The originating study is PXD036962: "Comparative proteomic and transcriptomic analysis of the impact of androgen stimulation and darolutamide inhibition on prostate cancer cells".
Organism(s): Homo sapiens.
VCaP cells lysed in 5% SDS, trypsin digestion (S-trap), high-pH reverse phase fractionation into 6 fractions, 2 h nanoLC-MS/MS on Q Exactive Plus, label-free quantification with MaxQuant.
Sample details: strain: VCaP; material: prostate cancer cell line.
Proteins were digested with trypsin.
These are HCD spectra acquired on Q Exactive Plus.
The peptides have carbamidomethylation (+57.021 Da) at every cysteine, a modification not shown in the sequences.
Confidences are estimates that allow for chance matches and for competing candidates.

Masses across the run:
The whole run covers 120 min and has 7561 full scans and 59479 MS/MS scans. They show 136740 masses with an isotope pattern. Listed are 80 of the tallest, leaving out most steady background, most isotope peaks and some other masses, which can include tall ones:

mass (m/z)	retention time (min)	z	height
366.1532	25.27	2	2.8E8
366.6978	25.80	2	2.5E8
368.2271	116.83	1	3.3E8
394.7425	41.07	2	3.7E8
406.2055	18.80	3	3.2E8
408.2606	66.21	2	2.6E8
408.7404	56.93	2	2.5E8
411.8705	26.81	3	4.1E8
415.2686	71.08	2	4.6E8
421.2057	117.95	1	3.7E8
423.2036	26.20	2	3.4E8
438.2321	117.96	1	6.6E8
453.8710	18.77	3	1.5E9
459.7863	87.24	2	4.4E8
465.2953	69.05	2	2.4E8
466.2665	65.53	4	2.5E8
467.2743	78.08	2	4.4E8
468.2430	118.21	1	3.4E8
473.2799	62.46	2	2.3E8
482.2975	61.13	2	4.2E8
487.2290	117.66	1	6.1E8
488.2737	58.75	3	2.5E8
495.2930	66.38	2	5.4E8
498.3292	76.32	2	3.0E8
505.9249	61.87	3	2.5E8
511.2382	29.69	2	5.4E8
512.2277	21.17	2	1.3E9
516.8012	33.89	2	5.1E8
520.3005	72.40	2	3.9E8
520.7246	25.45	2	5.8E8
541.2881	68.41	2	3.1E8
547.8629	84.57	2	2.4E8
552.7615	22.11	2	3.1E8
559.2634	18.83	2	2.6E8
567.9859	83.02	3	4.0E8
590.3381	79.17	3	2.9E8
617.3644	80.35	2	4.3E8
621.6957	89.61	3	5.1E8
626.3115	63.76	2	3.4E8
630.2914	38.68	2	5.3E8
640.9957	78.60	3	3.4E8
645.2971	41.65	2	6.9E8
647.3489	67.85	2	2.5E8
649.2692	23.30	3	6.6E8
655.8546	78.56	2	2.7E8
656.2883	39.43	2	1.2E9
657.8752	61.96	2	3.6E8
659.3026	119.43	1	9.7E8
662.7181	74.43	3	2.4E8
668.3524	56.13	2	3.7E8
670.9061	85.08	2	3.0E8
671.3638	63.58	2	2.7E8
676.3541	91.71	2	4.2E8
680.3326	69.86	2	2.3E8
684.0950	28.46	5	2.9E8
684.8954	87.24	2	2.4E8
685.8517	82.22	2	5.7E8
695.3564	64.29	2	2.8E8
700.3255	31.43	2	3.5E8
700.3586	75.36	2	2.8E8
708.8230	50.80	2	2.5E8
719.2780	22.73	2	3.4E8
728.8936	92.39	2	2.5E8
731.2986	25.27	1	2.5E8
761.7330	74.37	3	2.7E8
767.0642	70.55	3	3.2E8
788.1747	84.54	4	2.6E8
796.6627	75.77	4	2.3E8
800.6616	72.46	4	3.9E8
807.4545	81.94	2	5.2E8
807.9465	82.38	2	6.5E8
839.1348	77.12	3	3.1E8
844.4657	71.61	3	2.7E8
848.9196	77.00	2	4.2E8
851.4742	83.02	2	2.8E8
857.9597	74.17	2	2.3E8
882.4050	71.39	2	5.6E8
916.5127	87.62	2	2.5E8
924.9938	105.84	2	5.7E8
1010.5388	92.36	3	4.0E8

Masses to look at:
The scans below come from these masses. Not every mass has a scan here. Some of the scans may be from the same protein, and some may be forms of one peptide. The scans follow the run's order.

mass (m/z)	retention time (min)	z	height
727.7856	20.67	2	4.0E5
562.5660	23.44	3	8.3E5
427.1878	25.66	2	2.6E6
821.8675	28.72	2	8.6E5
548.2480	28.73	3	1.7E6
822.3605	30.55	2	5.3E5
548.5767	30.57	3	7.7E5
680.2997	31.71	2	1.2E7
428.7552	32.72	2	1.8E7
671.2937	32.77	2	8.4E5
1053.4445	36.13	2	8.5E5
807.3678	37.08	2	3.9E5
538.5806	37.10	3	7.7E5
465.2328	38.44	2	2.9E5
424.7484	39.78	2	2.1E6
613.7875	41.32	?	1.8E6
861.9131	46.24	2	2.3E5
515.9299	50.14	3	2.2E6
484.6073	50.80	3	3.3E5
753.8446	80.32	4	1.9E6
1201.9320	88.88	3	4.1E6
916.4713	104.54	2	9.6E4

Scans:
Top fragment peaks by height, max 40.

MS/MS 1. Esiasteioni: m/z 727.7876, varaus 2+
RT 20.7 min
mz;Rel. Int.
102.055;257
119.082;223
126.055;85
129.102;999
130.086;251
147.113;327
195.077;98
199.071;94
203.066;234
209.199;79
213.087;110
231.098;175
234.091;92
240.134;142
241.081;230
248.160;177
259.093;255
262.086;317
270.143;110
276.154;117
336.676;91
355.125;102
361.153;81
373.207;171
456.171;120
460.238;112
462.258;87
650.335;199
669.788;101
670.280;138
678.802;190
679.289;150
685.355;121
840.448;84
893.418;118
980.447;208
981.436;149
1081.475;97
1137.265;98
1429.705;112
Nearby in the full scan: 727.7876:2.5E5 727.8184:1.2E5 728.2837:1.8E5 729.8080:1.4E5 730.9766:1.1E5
Best match: unassigned

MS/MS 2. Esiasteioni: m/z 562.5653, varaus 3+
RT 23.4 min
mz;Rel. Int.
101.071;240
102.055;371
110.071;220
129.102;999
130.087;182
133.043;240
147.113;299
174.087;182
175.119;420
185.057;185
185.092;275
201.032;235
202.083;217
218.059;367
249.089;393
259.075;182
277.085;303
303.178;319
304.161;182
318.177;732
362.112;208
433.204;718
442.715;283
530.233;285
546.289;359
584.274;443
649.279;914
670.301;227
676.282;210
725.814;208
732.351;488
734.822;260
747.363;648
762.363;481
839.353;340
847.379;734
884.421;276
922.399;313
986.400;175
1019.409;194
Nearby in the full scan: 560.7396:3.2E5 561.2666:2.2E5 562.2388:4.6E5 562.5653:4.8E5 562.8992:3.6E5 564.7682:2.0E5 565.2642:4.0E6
Best match: GCEGDGPEHGVEEGTR
Confidence: 90%
Source protein: Protein Shroom3 (SHROOM3, Q8TF72)
Annotation:
m/z 747.363: y_7
m/z 584.274: y_11^2
m/z 175.119: y_1
m/z 102.055: immonium E
m/z 218.059: b_2
m/z 442.715: y_8^2
m/z 884.421: y_8
m/z 734.822: y_14^2
m/z 133.043: immonium C(cam)
m/z 670.301: y_13^2
m/z 110.071: immonium H
m/z 725.814: y_14-H2O^2

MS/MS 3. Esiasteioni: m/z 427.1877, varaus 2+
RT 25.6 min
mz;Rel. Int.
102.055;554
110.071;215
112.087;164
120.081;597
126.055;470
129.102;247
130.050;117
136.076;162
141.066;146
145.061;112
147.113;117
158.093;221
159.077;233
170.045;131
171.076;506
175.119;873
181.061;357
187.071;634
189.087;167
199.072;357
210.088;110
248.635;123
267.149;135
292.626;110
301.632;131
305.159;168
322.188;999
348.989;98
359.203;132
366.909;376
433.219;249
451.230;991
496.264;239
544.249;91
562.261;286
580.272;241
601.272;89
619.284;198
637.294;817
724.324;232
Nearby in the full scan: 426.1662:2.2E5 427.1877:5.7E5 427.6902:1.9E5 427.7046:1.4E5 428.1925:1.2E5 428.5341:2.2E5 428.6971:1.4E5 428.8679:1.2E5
Best match: ESGEEFR
Confidence: 99%
Source protein: Alpha-2-macroglobulin receptor-associated protein (LRPAP1, P30533)
Annotation:
m/z 322.188: y_2
m/z 451.230: y_3
m/z 175.119: y_1
m/z 637.294: y_5
m/z 187.071: int GE
m/z 120.081: immonium F
m/z 102.055: a_1
m/z 199.072: b_2-H2O
m/z 562.261: y_4-H2O
m/z 433.219: y_3-H2O
m/z 580.272: y_4
m/z 159.077: int GE-CO
m/z 724.324: y_6
m/z 158.093: y_1-NH3
m/z 619.284: y_5-H2O
m/z 305.159: y_2-NH3
m/z 189.087: a_2
m/z 112.087: immonium R-NH3
m/z 145.061: int SG

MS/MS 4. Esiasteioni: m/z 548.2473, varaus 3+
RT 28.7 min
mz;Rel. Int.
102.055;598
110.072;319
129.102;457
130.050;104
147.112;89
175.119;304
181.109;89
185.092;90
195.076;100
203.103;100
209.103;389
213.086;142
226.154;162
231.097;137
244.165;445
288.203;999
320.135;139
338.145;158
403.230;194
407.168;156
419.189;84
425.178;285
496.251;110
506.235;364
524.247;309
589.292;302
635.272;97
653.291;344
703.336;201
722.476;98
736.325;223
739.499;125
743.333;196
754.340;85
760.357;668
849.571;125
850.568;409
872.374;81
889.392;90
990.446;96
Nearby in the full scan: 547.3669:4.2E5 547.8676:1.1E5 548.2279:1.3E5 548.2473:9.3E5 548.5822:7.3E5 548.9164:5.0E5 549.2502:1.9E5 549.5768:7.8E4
Best match: HAESVETEGNGEDLR
Confidence: 99%
Source protein: RWD domain-containing protein 2A (RWDD2A, Q9UIY3)
Annotation:
m/z 288.203: y_2
m/z 760.357: y_7
m/z 102.055: immonium E
m/z 209.103: b_2
m/z 506.235: b_5-H2O
m/z 653.291: b_6
m/z 110.072: immonium H
m/z 524.247: b_5
m/z 175.119: y_1
m/z 589.292: y_5
m/z 425.178: b_4
m/z 736.325: b_7-H2O
m/z 703.336: y_6
m/z 743.333: y_7-NH3
m/z 403.230: y_3
m/z 338.145: b_3
m/z 407.168: b_4-H2O
m/z 213.086: int ET-H2O
m/z 320.135: b_3-H2O
m/z 231.097: int ET
m/z 496.251: a_5
m/z 203.103: int ET-CO
m/z 635.272: b_6-H2O
m/z 990.446: y_9
m/z 889.392: y_8
m/z 181.109: a_2
m/z 754.340: b_7
m/z 872.374: y_8-NH3

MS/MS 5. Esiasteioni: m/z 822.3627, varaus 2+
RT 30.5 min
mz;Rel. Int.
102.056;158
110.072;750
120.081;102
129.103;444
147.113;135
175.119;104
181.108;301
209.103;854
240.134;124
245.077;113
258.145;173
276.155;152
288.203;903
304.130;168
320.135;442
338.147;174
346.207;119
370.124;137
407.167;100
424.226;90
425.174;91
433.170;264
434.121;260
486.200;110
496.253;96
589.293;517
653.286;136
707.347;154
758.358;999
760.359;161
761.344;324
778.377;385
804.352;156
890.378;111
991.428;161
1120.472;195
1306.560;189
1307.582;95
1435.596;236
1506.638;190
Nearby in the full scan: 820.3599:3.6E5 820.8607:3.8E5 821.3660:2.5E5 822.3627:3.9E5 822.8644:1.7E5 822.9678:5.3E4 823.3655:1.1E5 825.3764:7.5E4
Compared with scan 4, this peptide measures about 0.99 Da heavier. Recurring here: scan 4's b_2, b_3, b_4, b_6, y_1, y_2 and y_5. Moved by the same mass: scan 4's y_7 to 761.344, y_8 to 890.378, y_9 to 991.428.
Best match: HAESVETEGN(+0.98)GEDLR
Confidence: 98%
Source protein: RWD domain-containing protein 2A (RWDD2A, Q9UIY3)
Annotation:
m/z 288.203: y_2
m/z 209.103: b_2
m/z 110.072: immonium H
m/z 589.293: y_5
m/z 320.135: b_3-H2O
m/z 761.344: y_7
m/z 181.108: a_2
m/z 1435.596: y_13
m/z 1120.472: y_10
m/z 1506.638: y_14
m/z 1306.560: y_12
m/z 338.147: b_3
m/z 991.428: y_9
m/z 102.056: immonium E
m/z 653.286: b_6
m/z 245.077: int ED
m/z 890.378: y_8
m/z 175.119: y_1
m/z 407.167: b_4-H2O
m/z 425.174: b_4

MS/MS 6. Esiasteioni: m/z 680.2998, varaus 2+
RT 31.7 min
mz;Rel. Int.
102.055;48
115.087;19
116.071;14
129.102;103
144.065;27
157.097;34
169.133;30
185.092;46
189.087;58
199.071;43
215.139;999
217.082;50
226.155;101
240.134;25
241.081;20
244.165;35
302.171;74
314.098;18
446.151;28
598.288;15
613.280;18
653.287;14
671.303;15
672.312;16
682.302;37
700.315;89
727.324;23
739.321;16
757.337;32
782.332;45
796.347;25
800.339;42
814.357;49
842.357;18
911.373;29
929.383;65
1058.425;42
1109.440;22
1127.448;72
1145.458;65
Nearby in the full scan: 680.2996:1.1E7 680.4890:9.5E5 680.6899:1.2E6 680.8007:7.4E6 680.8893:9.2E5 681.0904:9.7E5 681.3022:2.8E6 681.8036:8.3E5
Best match: DTDGGPKEEESPV
Confidence: 99%
Source protein: Monocarboxylate transporter 1 (SLC16A1, P53985)
Annotation:
m/z 215.139: y_2
m/z 226.155: int PK
m/z 700.315: int PKEEES
m/z 302.171: y_3
m/z 1127.448: b_11-H2O
m/z 929.383: b_9
m/z 1145.458: b_11
m/z 189.087: a_2
m/z 217.082: b_2
m/z 102.055: immonium E
m/z 185.092: int SP
m/z 782.332: b_8-H2O
m/z 199.071: b_2-H2O
m/z 1058.425: b_10
m/z 800.339: b_8
m/z 157.097: int SP-CO
m/z 911.373: b_9-H2O
m/z 446.151: b_5
m/z 613.280: int PKEEE
m/z 314.098: b_3-H2O
m/z 671.303: b_7
m/z 653.287: b_7-H2O

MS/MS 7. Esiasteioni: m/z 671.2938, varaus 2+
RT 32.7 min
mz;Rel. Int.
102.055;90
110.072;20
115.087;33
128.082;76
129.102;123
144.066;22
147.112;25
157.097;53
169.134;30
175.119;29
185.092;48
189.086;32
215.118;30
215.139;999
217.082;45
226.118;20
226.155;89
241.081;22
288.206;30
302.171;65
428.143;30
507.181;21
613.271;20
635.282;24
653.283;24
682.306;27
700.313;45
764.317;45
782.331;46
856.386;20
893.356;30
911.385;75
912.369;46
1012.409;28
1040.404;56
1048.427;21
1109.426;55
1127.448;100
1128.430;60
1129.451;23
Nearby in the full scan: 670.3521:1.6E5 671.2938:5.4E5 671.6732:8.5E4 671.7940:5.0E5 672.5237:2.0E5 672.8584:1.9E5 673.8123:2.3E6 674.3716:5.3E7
Against scan 6, this peptide measures about 18.01 Da lighter. The peaks in common include that scan's b_2, y_2 and y_3. Shifted by that mass: that scan's b_5 to 428.143, b_7 to 653.283, b_8 to 782.331, b_11 to 1127.448.
Best match: DTD(-18.01)GGPKEEESPV
Confidence: 75%
Other contenders: none of these [25%]
Source protein: Monocarboxylate transporter 1 (SLC16A1, P53985), if the peptide is right
Annotation:
m/z 215.139: y_2
m/z 1127.448: b_11
m/z 102.055: immonium E
m/z 226.155: int PK
m/z 302.171: y_3
m/z 157.097: int SP-CO
m/z 185.092: int SP
m/z 782.331: b_8
m/z 764.317: b_8-H2O
m/z 700.313: int PKEEES
m/z 217.082: b_2
m/z 189.086: a_2
m/z 428.143: b_5
m/z 893.356: b_9-H2O
m/z 653.283: b_7
m/z 635.282: b_7-H2O
m/z 507.181: b_6-H2O

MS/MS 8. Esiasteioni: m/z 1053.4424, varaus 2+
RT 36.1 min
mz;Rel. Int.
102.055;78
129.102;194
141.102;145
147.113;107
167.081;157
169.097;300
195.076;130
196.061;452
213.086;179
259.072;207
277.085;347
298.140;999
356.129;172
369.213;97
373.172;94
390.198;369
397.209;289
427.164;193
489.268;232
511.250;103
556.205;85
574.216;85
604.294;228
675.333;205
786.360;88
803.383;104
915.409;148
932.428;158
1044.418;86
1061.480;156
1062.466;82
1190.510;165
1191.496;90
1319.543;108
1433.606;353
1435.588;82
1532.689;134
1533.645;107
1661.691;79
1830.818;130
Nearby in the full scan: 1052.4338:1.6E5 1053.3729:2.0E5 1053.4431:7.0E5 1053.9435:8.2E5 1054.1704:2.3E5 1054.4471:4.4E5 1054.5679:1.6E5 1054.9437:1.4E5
Best match: EM(+15.99)PAEVNEEEEQADVNEK
Confidence: 99%
Source protein: Protein Shroom3 (SHROOM3, Q8TF72)
Annotation:
m/z 298.140: int PAE
m/z 390.198: y_3
m/z 1433.606: y_12
m/z 277.085: b_2
m/z 169.097: int PA
m/z 397.209: int PAEV
m/z 489.268: y_4
m/z 604.294: y_5
m/z 259.072: b_2-H2O
m/z 675.333: y_6
m/z 129.102: y_1-H2O
m/z 427.164: b_4-H2O
m/z 213.086: b_2-CH4SO
m/z 356.129: b_3-H2O
m/z 1190.510: y_10
m/z 932.428: y_8
m/z 1061.480: y_9
m/z 915.409: y_16^2
m/z 141.102: int PA-CO
m/z 1532.689: y_13
m/z 1319.543: y_11
m/z 147.113: y_1
m/z 803.383: y_7
m/z 511.250: int PAEVN
m/z 373.172: y_3-NH3
m/z 786.360: y_7-NH3
m/z 556.205: b_5-H2O
m/z 574.216: b_5
m/z 1661.691: y_14
m/z 102.055: a_1

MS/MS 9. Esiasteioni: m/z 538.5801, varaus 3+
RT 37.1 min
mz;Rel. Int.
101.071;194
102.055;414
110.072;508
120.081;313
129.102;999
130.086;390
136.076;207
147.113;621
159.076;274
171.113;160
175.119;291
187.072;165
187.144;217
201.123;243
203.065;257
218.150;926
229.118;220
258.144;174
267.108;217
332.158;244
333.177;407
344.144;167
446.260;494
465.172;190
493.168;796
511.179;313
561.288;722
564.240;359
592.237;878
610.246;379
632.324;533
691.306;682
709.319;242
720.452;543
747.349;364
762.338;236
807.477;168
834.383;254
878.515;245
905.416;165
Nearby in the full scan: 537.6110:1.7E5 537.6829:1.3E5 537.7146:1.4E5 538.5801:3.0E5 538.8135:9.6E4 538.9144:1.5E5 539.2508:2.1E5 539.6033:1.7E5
Best match: EDEHVVASDADLDAK
Confidence: 99%
Source protein: Islet cell autoantigen 1 (ICA1, Q05084)
Annotation:
m/z 129.102: y_1-H2O
m/z 218.150: y_2
m/z 592.237: b_5-H2O
m/z 493.168: b_4-H2O
m/z 561.288: y_5
m/z 691.306: b_6-H2O
m/z 147.113: y_1
m/z 632.324: y_6
m/z 110.072: immonium H
m/z 446.260: y_4
m/z 102.055: a_1
m/z 333.177: y_3
m/z 130.086: y_1-NH3
m/z 610.246: b_5
m/z 747.349: y_7
m/z 511.179: b_4
m/z 159.076: int AS
m/z 203.065: int SD
m/z 834.383: y_8
m/z 201.123: y_2-NH3
m/z 709.319: b_6
m/z 762.338: b_7-H2O
m/z 229.118: int DL
m/z 267.108: int EH
m/z 258.144: int VAS
m/z 344.144: int DLD
m/z 905.416: y_9
m/z 187.072: int DA
m/z 171.113: int VA

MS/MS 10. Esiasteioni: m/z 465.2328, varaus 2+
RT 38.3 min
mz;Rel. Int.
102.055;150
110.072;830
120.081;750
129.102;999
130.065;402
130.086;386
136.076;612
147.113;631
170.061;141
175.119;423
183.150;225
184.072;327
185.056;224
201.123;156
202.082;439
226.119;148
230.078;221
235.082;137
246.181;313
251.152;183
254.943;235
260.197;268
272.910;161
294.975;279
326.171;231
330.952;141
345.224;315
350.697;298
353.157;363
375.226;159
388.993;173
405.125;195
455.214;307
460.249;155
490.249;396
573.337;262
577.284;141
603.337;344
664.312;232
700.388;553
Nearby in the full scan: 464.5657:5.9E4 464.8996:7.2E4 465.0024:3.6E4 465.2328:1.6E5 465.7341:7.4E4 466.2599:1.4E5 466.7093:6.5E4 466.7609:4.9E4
Best match: NDPIDEVK
Confidence: 99%
Source protein: INO80 complex subunit D (INO80D, Q53TQ3)
Annotation:
m/z 129.102: y_1-H2O
m/z 147.113: y_1
m/z 700.388: y_6
m/z 202.082: a_2
m/z 490.249: y_4
m/z 130.086: y_1-NH3
m/z 603.337: y_5
m/z 246.181: y_2
m/z 455.214: int PIDE
m/z 350.697: y_6^2
m/z 326.171: int DPI
m/z 230.078: b_2
m/z 375.226: y_3
m/z 102.055: immonium E

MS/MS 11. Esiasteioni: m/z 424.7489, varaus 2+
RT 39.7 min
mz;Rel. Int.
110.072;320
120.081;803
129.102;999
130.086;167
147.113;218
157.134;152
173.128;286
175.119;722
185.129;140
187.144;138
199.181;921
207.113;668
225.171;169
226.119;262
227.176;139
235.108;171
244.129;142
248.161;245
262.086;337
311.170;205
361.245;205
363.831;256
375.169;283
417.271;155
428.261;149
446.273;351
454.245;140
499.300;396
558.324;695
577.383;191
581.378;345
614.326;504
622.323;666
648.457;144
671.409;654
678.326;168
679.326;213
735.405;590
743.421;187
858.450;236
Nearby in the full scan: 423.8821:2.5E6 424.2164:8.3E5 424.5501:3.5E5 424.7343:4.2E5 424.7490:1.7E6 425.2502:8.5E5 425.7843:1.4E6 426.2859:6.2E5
Best match: ILNM(+15.99)LTK
Confidence: 99%
Source protein: Transcription initiation factor TFIID subunit 2 (TAF2, Q6P1X5)
Annotation:
m/z 129.102: y_1-H2O
m/z 199.181: a_2
m/z 558.324: y_5-CH4SO
m/z 622.323: y_5
m/z 671.409: y_6-CH4SO
m/z 735.405: y_6
m/z 375.169: int LNM(+15.99)
m/z 248.161: y_2
m/z 147.113: y_1
m/z 361.245: y_3
m/z 130.086: y_1-NH3
m/z 227.176: b_2

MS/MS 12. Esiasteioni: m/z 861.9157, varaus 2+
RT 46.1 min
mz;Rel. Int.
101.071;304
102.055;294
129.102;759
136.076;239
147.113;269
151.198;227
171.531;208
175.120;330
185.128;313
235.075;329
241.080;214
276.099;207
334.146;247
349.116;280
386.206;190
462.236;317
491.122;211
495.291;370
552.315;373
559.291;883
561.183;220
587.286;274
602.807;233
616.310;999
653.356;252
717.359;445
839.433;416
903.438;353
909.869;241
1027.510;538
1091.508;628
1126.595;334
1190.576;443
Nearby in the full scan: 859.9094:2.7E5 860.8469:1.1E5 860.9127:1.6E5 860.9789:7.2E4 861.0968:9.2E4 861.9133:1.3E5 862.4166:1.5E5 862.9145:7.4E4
Best match: IANSM(+15.99)VSTWTGPPAM(+15.99)K
Confidence: 99%
Source protein: Transcription initiation factor TFIID subunit 2 (TAF2, Q6P1X5)
Annotation:
m/z 616.310: y_6
m/z 559.291: y_5
m/z 129.102: y_1-H2O
m/z 1091.508: y_10
m/z 717.359: y_7
m/z 1190.576: y_11
m/z 552.315: y_6-CH4SO
m/z 495.291: y_5-CH4SO
m/z 903.438: y_8
m/z 1126.595: y_11-CH4SO
m/z 235.075: int SM(+15.99)
m/z 462.236: y_4
m/z 185.128: b_2
m/z 349.116: int NSM(+15.99)
m/z 587.286: y_11-NH3^2
m/z 147.113: y_1
m/z 653.356: y_7-CH4SO
m/z 386.206: b_4

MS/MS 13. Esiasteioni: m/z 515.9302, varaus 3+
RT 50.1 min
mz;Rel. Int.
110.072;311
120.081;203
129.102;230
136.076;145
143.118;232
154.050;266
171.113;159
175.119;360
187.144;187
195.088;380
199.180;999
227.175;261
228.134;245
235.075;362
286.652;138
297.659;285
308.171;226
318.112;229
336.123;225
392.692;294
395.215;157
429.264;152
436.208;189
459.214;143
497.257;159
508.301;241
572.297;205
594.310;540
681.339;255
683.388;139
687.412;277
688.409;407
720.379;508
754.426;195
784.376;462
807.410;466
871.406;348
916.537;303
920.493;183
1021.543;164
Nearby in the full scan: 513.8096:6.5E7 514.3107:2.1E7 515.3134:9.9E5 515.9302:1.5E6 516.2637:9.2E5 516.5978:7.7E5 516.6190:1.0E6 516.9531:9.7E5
Best match: LLSM(+15.99)TLSPDLHM(+15.99)R
Confidence: 99%
Source protein: Tubulin-specific chaperone D (TBCD, Q9BTW9)
Annotation:
m/z 199.180: a_2
m/z 720.379: y_6-CH4SO
m/z 807.410: y_7-CH4SO
m/z 784.376: y_6
m/z 175.119: y_1
m/z 871.406: y_7
m/z 110.072: immonium H
m/z 392.692: y_6^2
m/z 227.175: b_2
m/z 508.301: y_4-CH4SO
m/z 318.112: int SM(+15.99)T-H2O
m/z 336.123: int SM(+15.99)T
m/z 572.297: y_4
m/z 436.208: y_7^2
m/z 920.493: y_8-CH4SO
m/z 1021.543: y_9-CH4SO
m/z 395.215: y_3-CH4SO
m/z 459.214: y_3
m/z 286.652: y_4^2
Likely co-fragmented peptide: GHLLYVALSPGQHR/3 at m/z 516.62, with b_2 195.088, b_3 308.171, y_4 497.257, y_5 594.310, y_6 681.339, b_6 683.388, b_7 754.426

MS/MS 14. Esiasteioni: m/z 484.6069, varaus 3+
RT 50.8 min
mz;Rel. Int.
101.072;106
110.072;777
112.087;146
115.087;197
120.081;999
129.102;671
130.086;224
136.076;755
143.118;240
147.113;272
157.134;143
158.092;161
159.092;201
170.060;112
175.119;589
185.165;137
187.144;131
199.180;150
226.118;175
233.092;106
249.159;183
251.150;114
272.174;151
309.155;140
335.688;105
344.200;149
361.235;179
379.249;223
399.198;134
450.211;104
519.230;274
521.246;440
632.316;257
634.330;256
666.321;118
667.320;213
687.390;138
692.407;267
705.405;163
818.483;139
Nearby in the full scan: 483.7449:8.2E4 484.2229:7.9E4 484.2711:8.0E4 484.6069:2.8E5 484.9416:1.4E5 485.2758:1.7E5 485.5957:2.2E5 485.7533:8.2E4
Best match: KIHPQTIIAGW(+31.99)R
Confidence: 90%
Source protein: T-complex protein 1 subunit beta (CCT2, P78371)
Annotation:
m/z 110.072: immonium H
m/z 175.119: y_1
m/z 521.246: y_4
m/z 634.330: y_5
m/z 379.249: b_3
m/z 159.092: immonium W
m/z 361.235: b_3-H2O
m/z 705.405: b_6
m/z 158.092: y_1-NH3
m/z 344.200: b_6-H2O^2
m/z 112.087: immonium R-NH3
m/z 309.155: y_5-NH3^2
m/z 818.483: b_7
m/z 687.390: b_6-H2O
m/z 101.072: immonium Q
m/z 450.211: y_3

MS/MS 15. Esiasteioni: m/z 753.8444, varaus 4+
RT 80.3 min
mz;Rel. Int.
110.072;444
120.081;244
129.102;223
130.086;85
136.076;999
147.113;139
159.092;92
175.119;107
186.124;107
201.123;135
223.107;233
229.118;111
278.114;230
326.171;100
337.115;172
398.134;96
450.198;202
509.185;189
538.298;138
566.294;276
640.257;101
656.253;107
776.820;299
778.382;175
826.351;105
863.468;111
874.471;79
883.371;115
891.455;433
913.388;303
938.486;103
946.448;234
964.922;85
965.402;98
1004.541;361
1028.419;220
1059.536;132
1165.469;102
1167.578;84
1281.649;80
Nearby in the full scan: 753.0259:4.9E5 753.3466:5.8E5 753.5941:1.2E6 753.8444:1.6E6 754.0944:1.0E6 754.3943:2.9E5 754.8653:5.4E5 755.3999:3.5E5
Best match: no peptide assigned

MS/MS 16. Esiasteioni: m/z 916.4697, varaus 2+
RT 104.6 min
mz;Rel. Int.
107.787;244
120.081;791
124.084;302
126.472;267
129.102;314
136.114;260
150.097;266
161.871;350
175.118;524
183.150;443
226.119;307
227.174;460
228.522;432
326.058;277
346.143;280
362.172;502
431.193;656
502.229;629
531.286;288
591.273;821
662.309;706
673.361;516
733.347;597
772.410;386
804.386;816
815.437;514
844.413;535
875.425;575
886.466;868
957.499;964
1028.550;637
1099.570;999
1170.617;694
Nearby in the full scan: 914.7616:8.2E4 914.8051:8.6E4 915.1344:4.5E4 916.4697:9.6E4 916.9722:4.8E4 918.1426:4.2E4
Best match: (+27.99)-YGLSAAAAAAAAAAAAVEQR
Confidence: 90%
Source protein: Probable E3 ubiquitin-protein ligase IRF2BPL (IRF2BPL, Q9H1B7)
Annotation:
m/z 1099.570: y_12
m/z 957.499: y_10
m/z 886.466: y_9
m/z 591.273: b_6
m/z 804.386: b_9
m/z 662.309: b_7
m/z 1170.617: y_13
m/z 431.193: b_4-H2O
m/z 1028.550: y_11
m/z 502.229: b_5-H2O
m/z 733.347: b_8
m/z 875.425: b_10
m/z 175.118: y_1
m/z 673.361: y_6
m/z 815.437: y_8
m/z 362.172: b_3
m/z 531.286: y_4

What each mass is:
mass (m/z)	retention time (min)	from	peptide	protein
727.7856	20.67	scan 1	unknown	-
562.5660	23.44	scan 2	GCEGDGPEHGVEEGTR	SHROOM3
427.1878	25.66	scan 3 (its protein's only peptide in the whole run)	ESGEEFR	LRPAP1 (rests on one peptide)
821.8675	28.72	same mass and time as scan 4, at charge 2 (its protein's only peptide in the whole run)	HAESVETEGNGEDLR	RWDD2A (rests on one peptide)
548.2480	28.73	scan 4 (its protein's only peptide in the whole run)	HAESVETEGNGEDLR	RWDD2A (rests on one peptide)
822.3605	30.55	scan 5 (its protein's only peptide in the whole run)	HAESVETEGN(+0.98)GEDLR	RWDD2A (rests on one peptide)
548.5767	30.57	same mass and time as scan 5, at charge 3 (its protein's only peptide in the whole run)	HAESVETEGN(+0.98)GEDLR	RWDD2A (rests on one peptide)
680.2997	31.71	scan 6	DTDGGPKEEESPV	SLC16A1
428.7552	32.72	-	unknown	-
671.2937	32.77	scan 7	DTD(-18.01)GGPKEEESPV (uncertain)	SLC16A1, if the peptide is right
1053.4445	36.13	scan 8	EM(+15.99)PAEVNEEEEQADVNEK	SHROOM3
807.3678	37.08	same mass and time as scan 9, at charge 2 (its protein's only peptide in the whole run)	EDEHVVASDADLDAK	ICA1 (rests on one peptide)
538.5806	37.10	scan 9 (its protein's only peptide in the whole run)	EDEHVVASDADLDAK	ICA1 (rests on one peptide)
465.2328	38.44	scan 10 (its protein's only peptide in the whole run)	NDPIDEVK	INO80D (rests on one peptide)
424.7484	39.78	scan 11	ILNM(+15.99)LTK	TAF2
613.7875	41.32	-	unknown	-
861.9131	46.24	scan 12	IANSM(+15.99)VSTWTGPPAM(+15.99)K	TAF2
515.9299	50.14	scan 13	LLSM(+15.99)TLSPDLHM(+15.99)R	TBCD
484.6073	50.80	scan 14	KIHPQTIIAGW(+31.99)R	CCT2
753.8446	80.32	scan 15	unknown	-
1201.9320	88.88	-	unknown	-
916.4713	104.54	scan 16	(+27.99)-YGLSAAAAAAAAAAAAVEQR	IRF2BPL

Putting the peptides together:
- Scans 2 and 8: 2 peptides of Protein Shroom3 (SHROOM3, Q8TF72). These scans cover residues 1402-1417 and 1765-1782 of its 1996 residues.
- Scans 11 and 12: 2 peptides of Transcription initiation factor TFIID subunit 2 (TAF2, Q6P1X5). These scans cover residues 705-720 and 926-932 of its 1199 residues.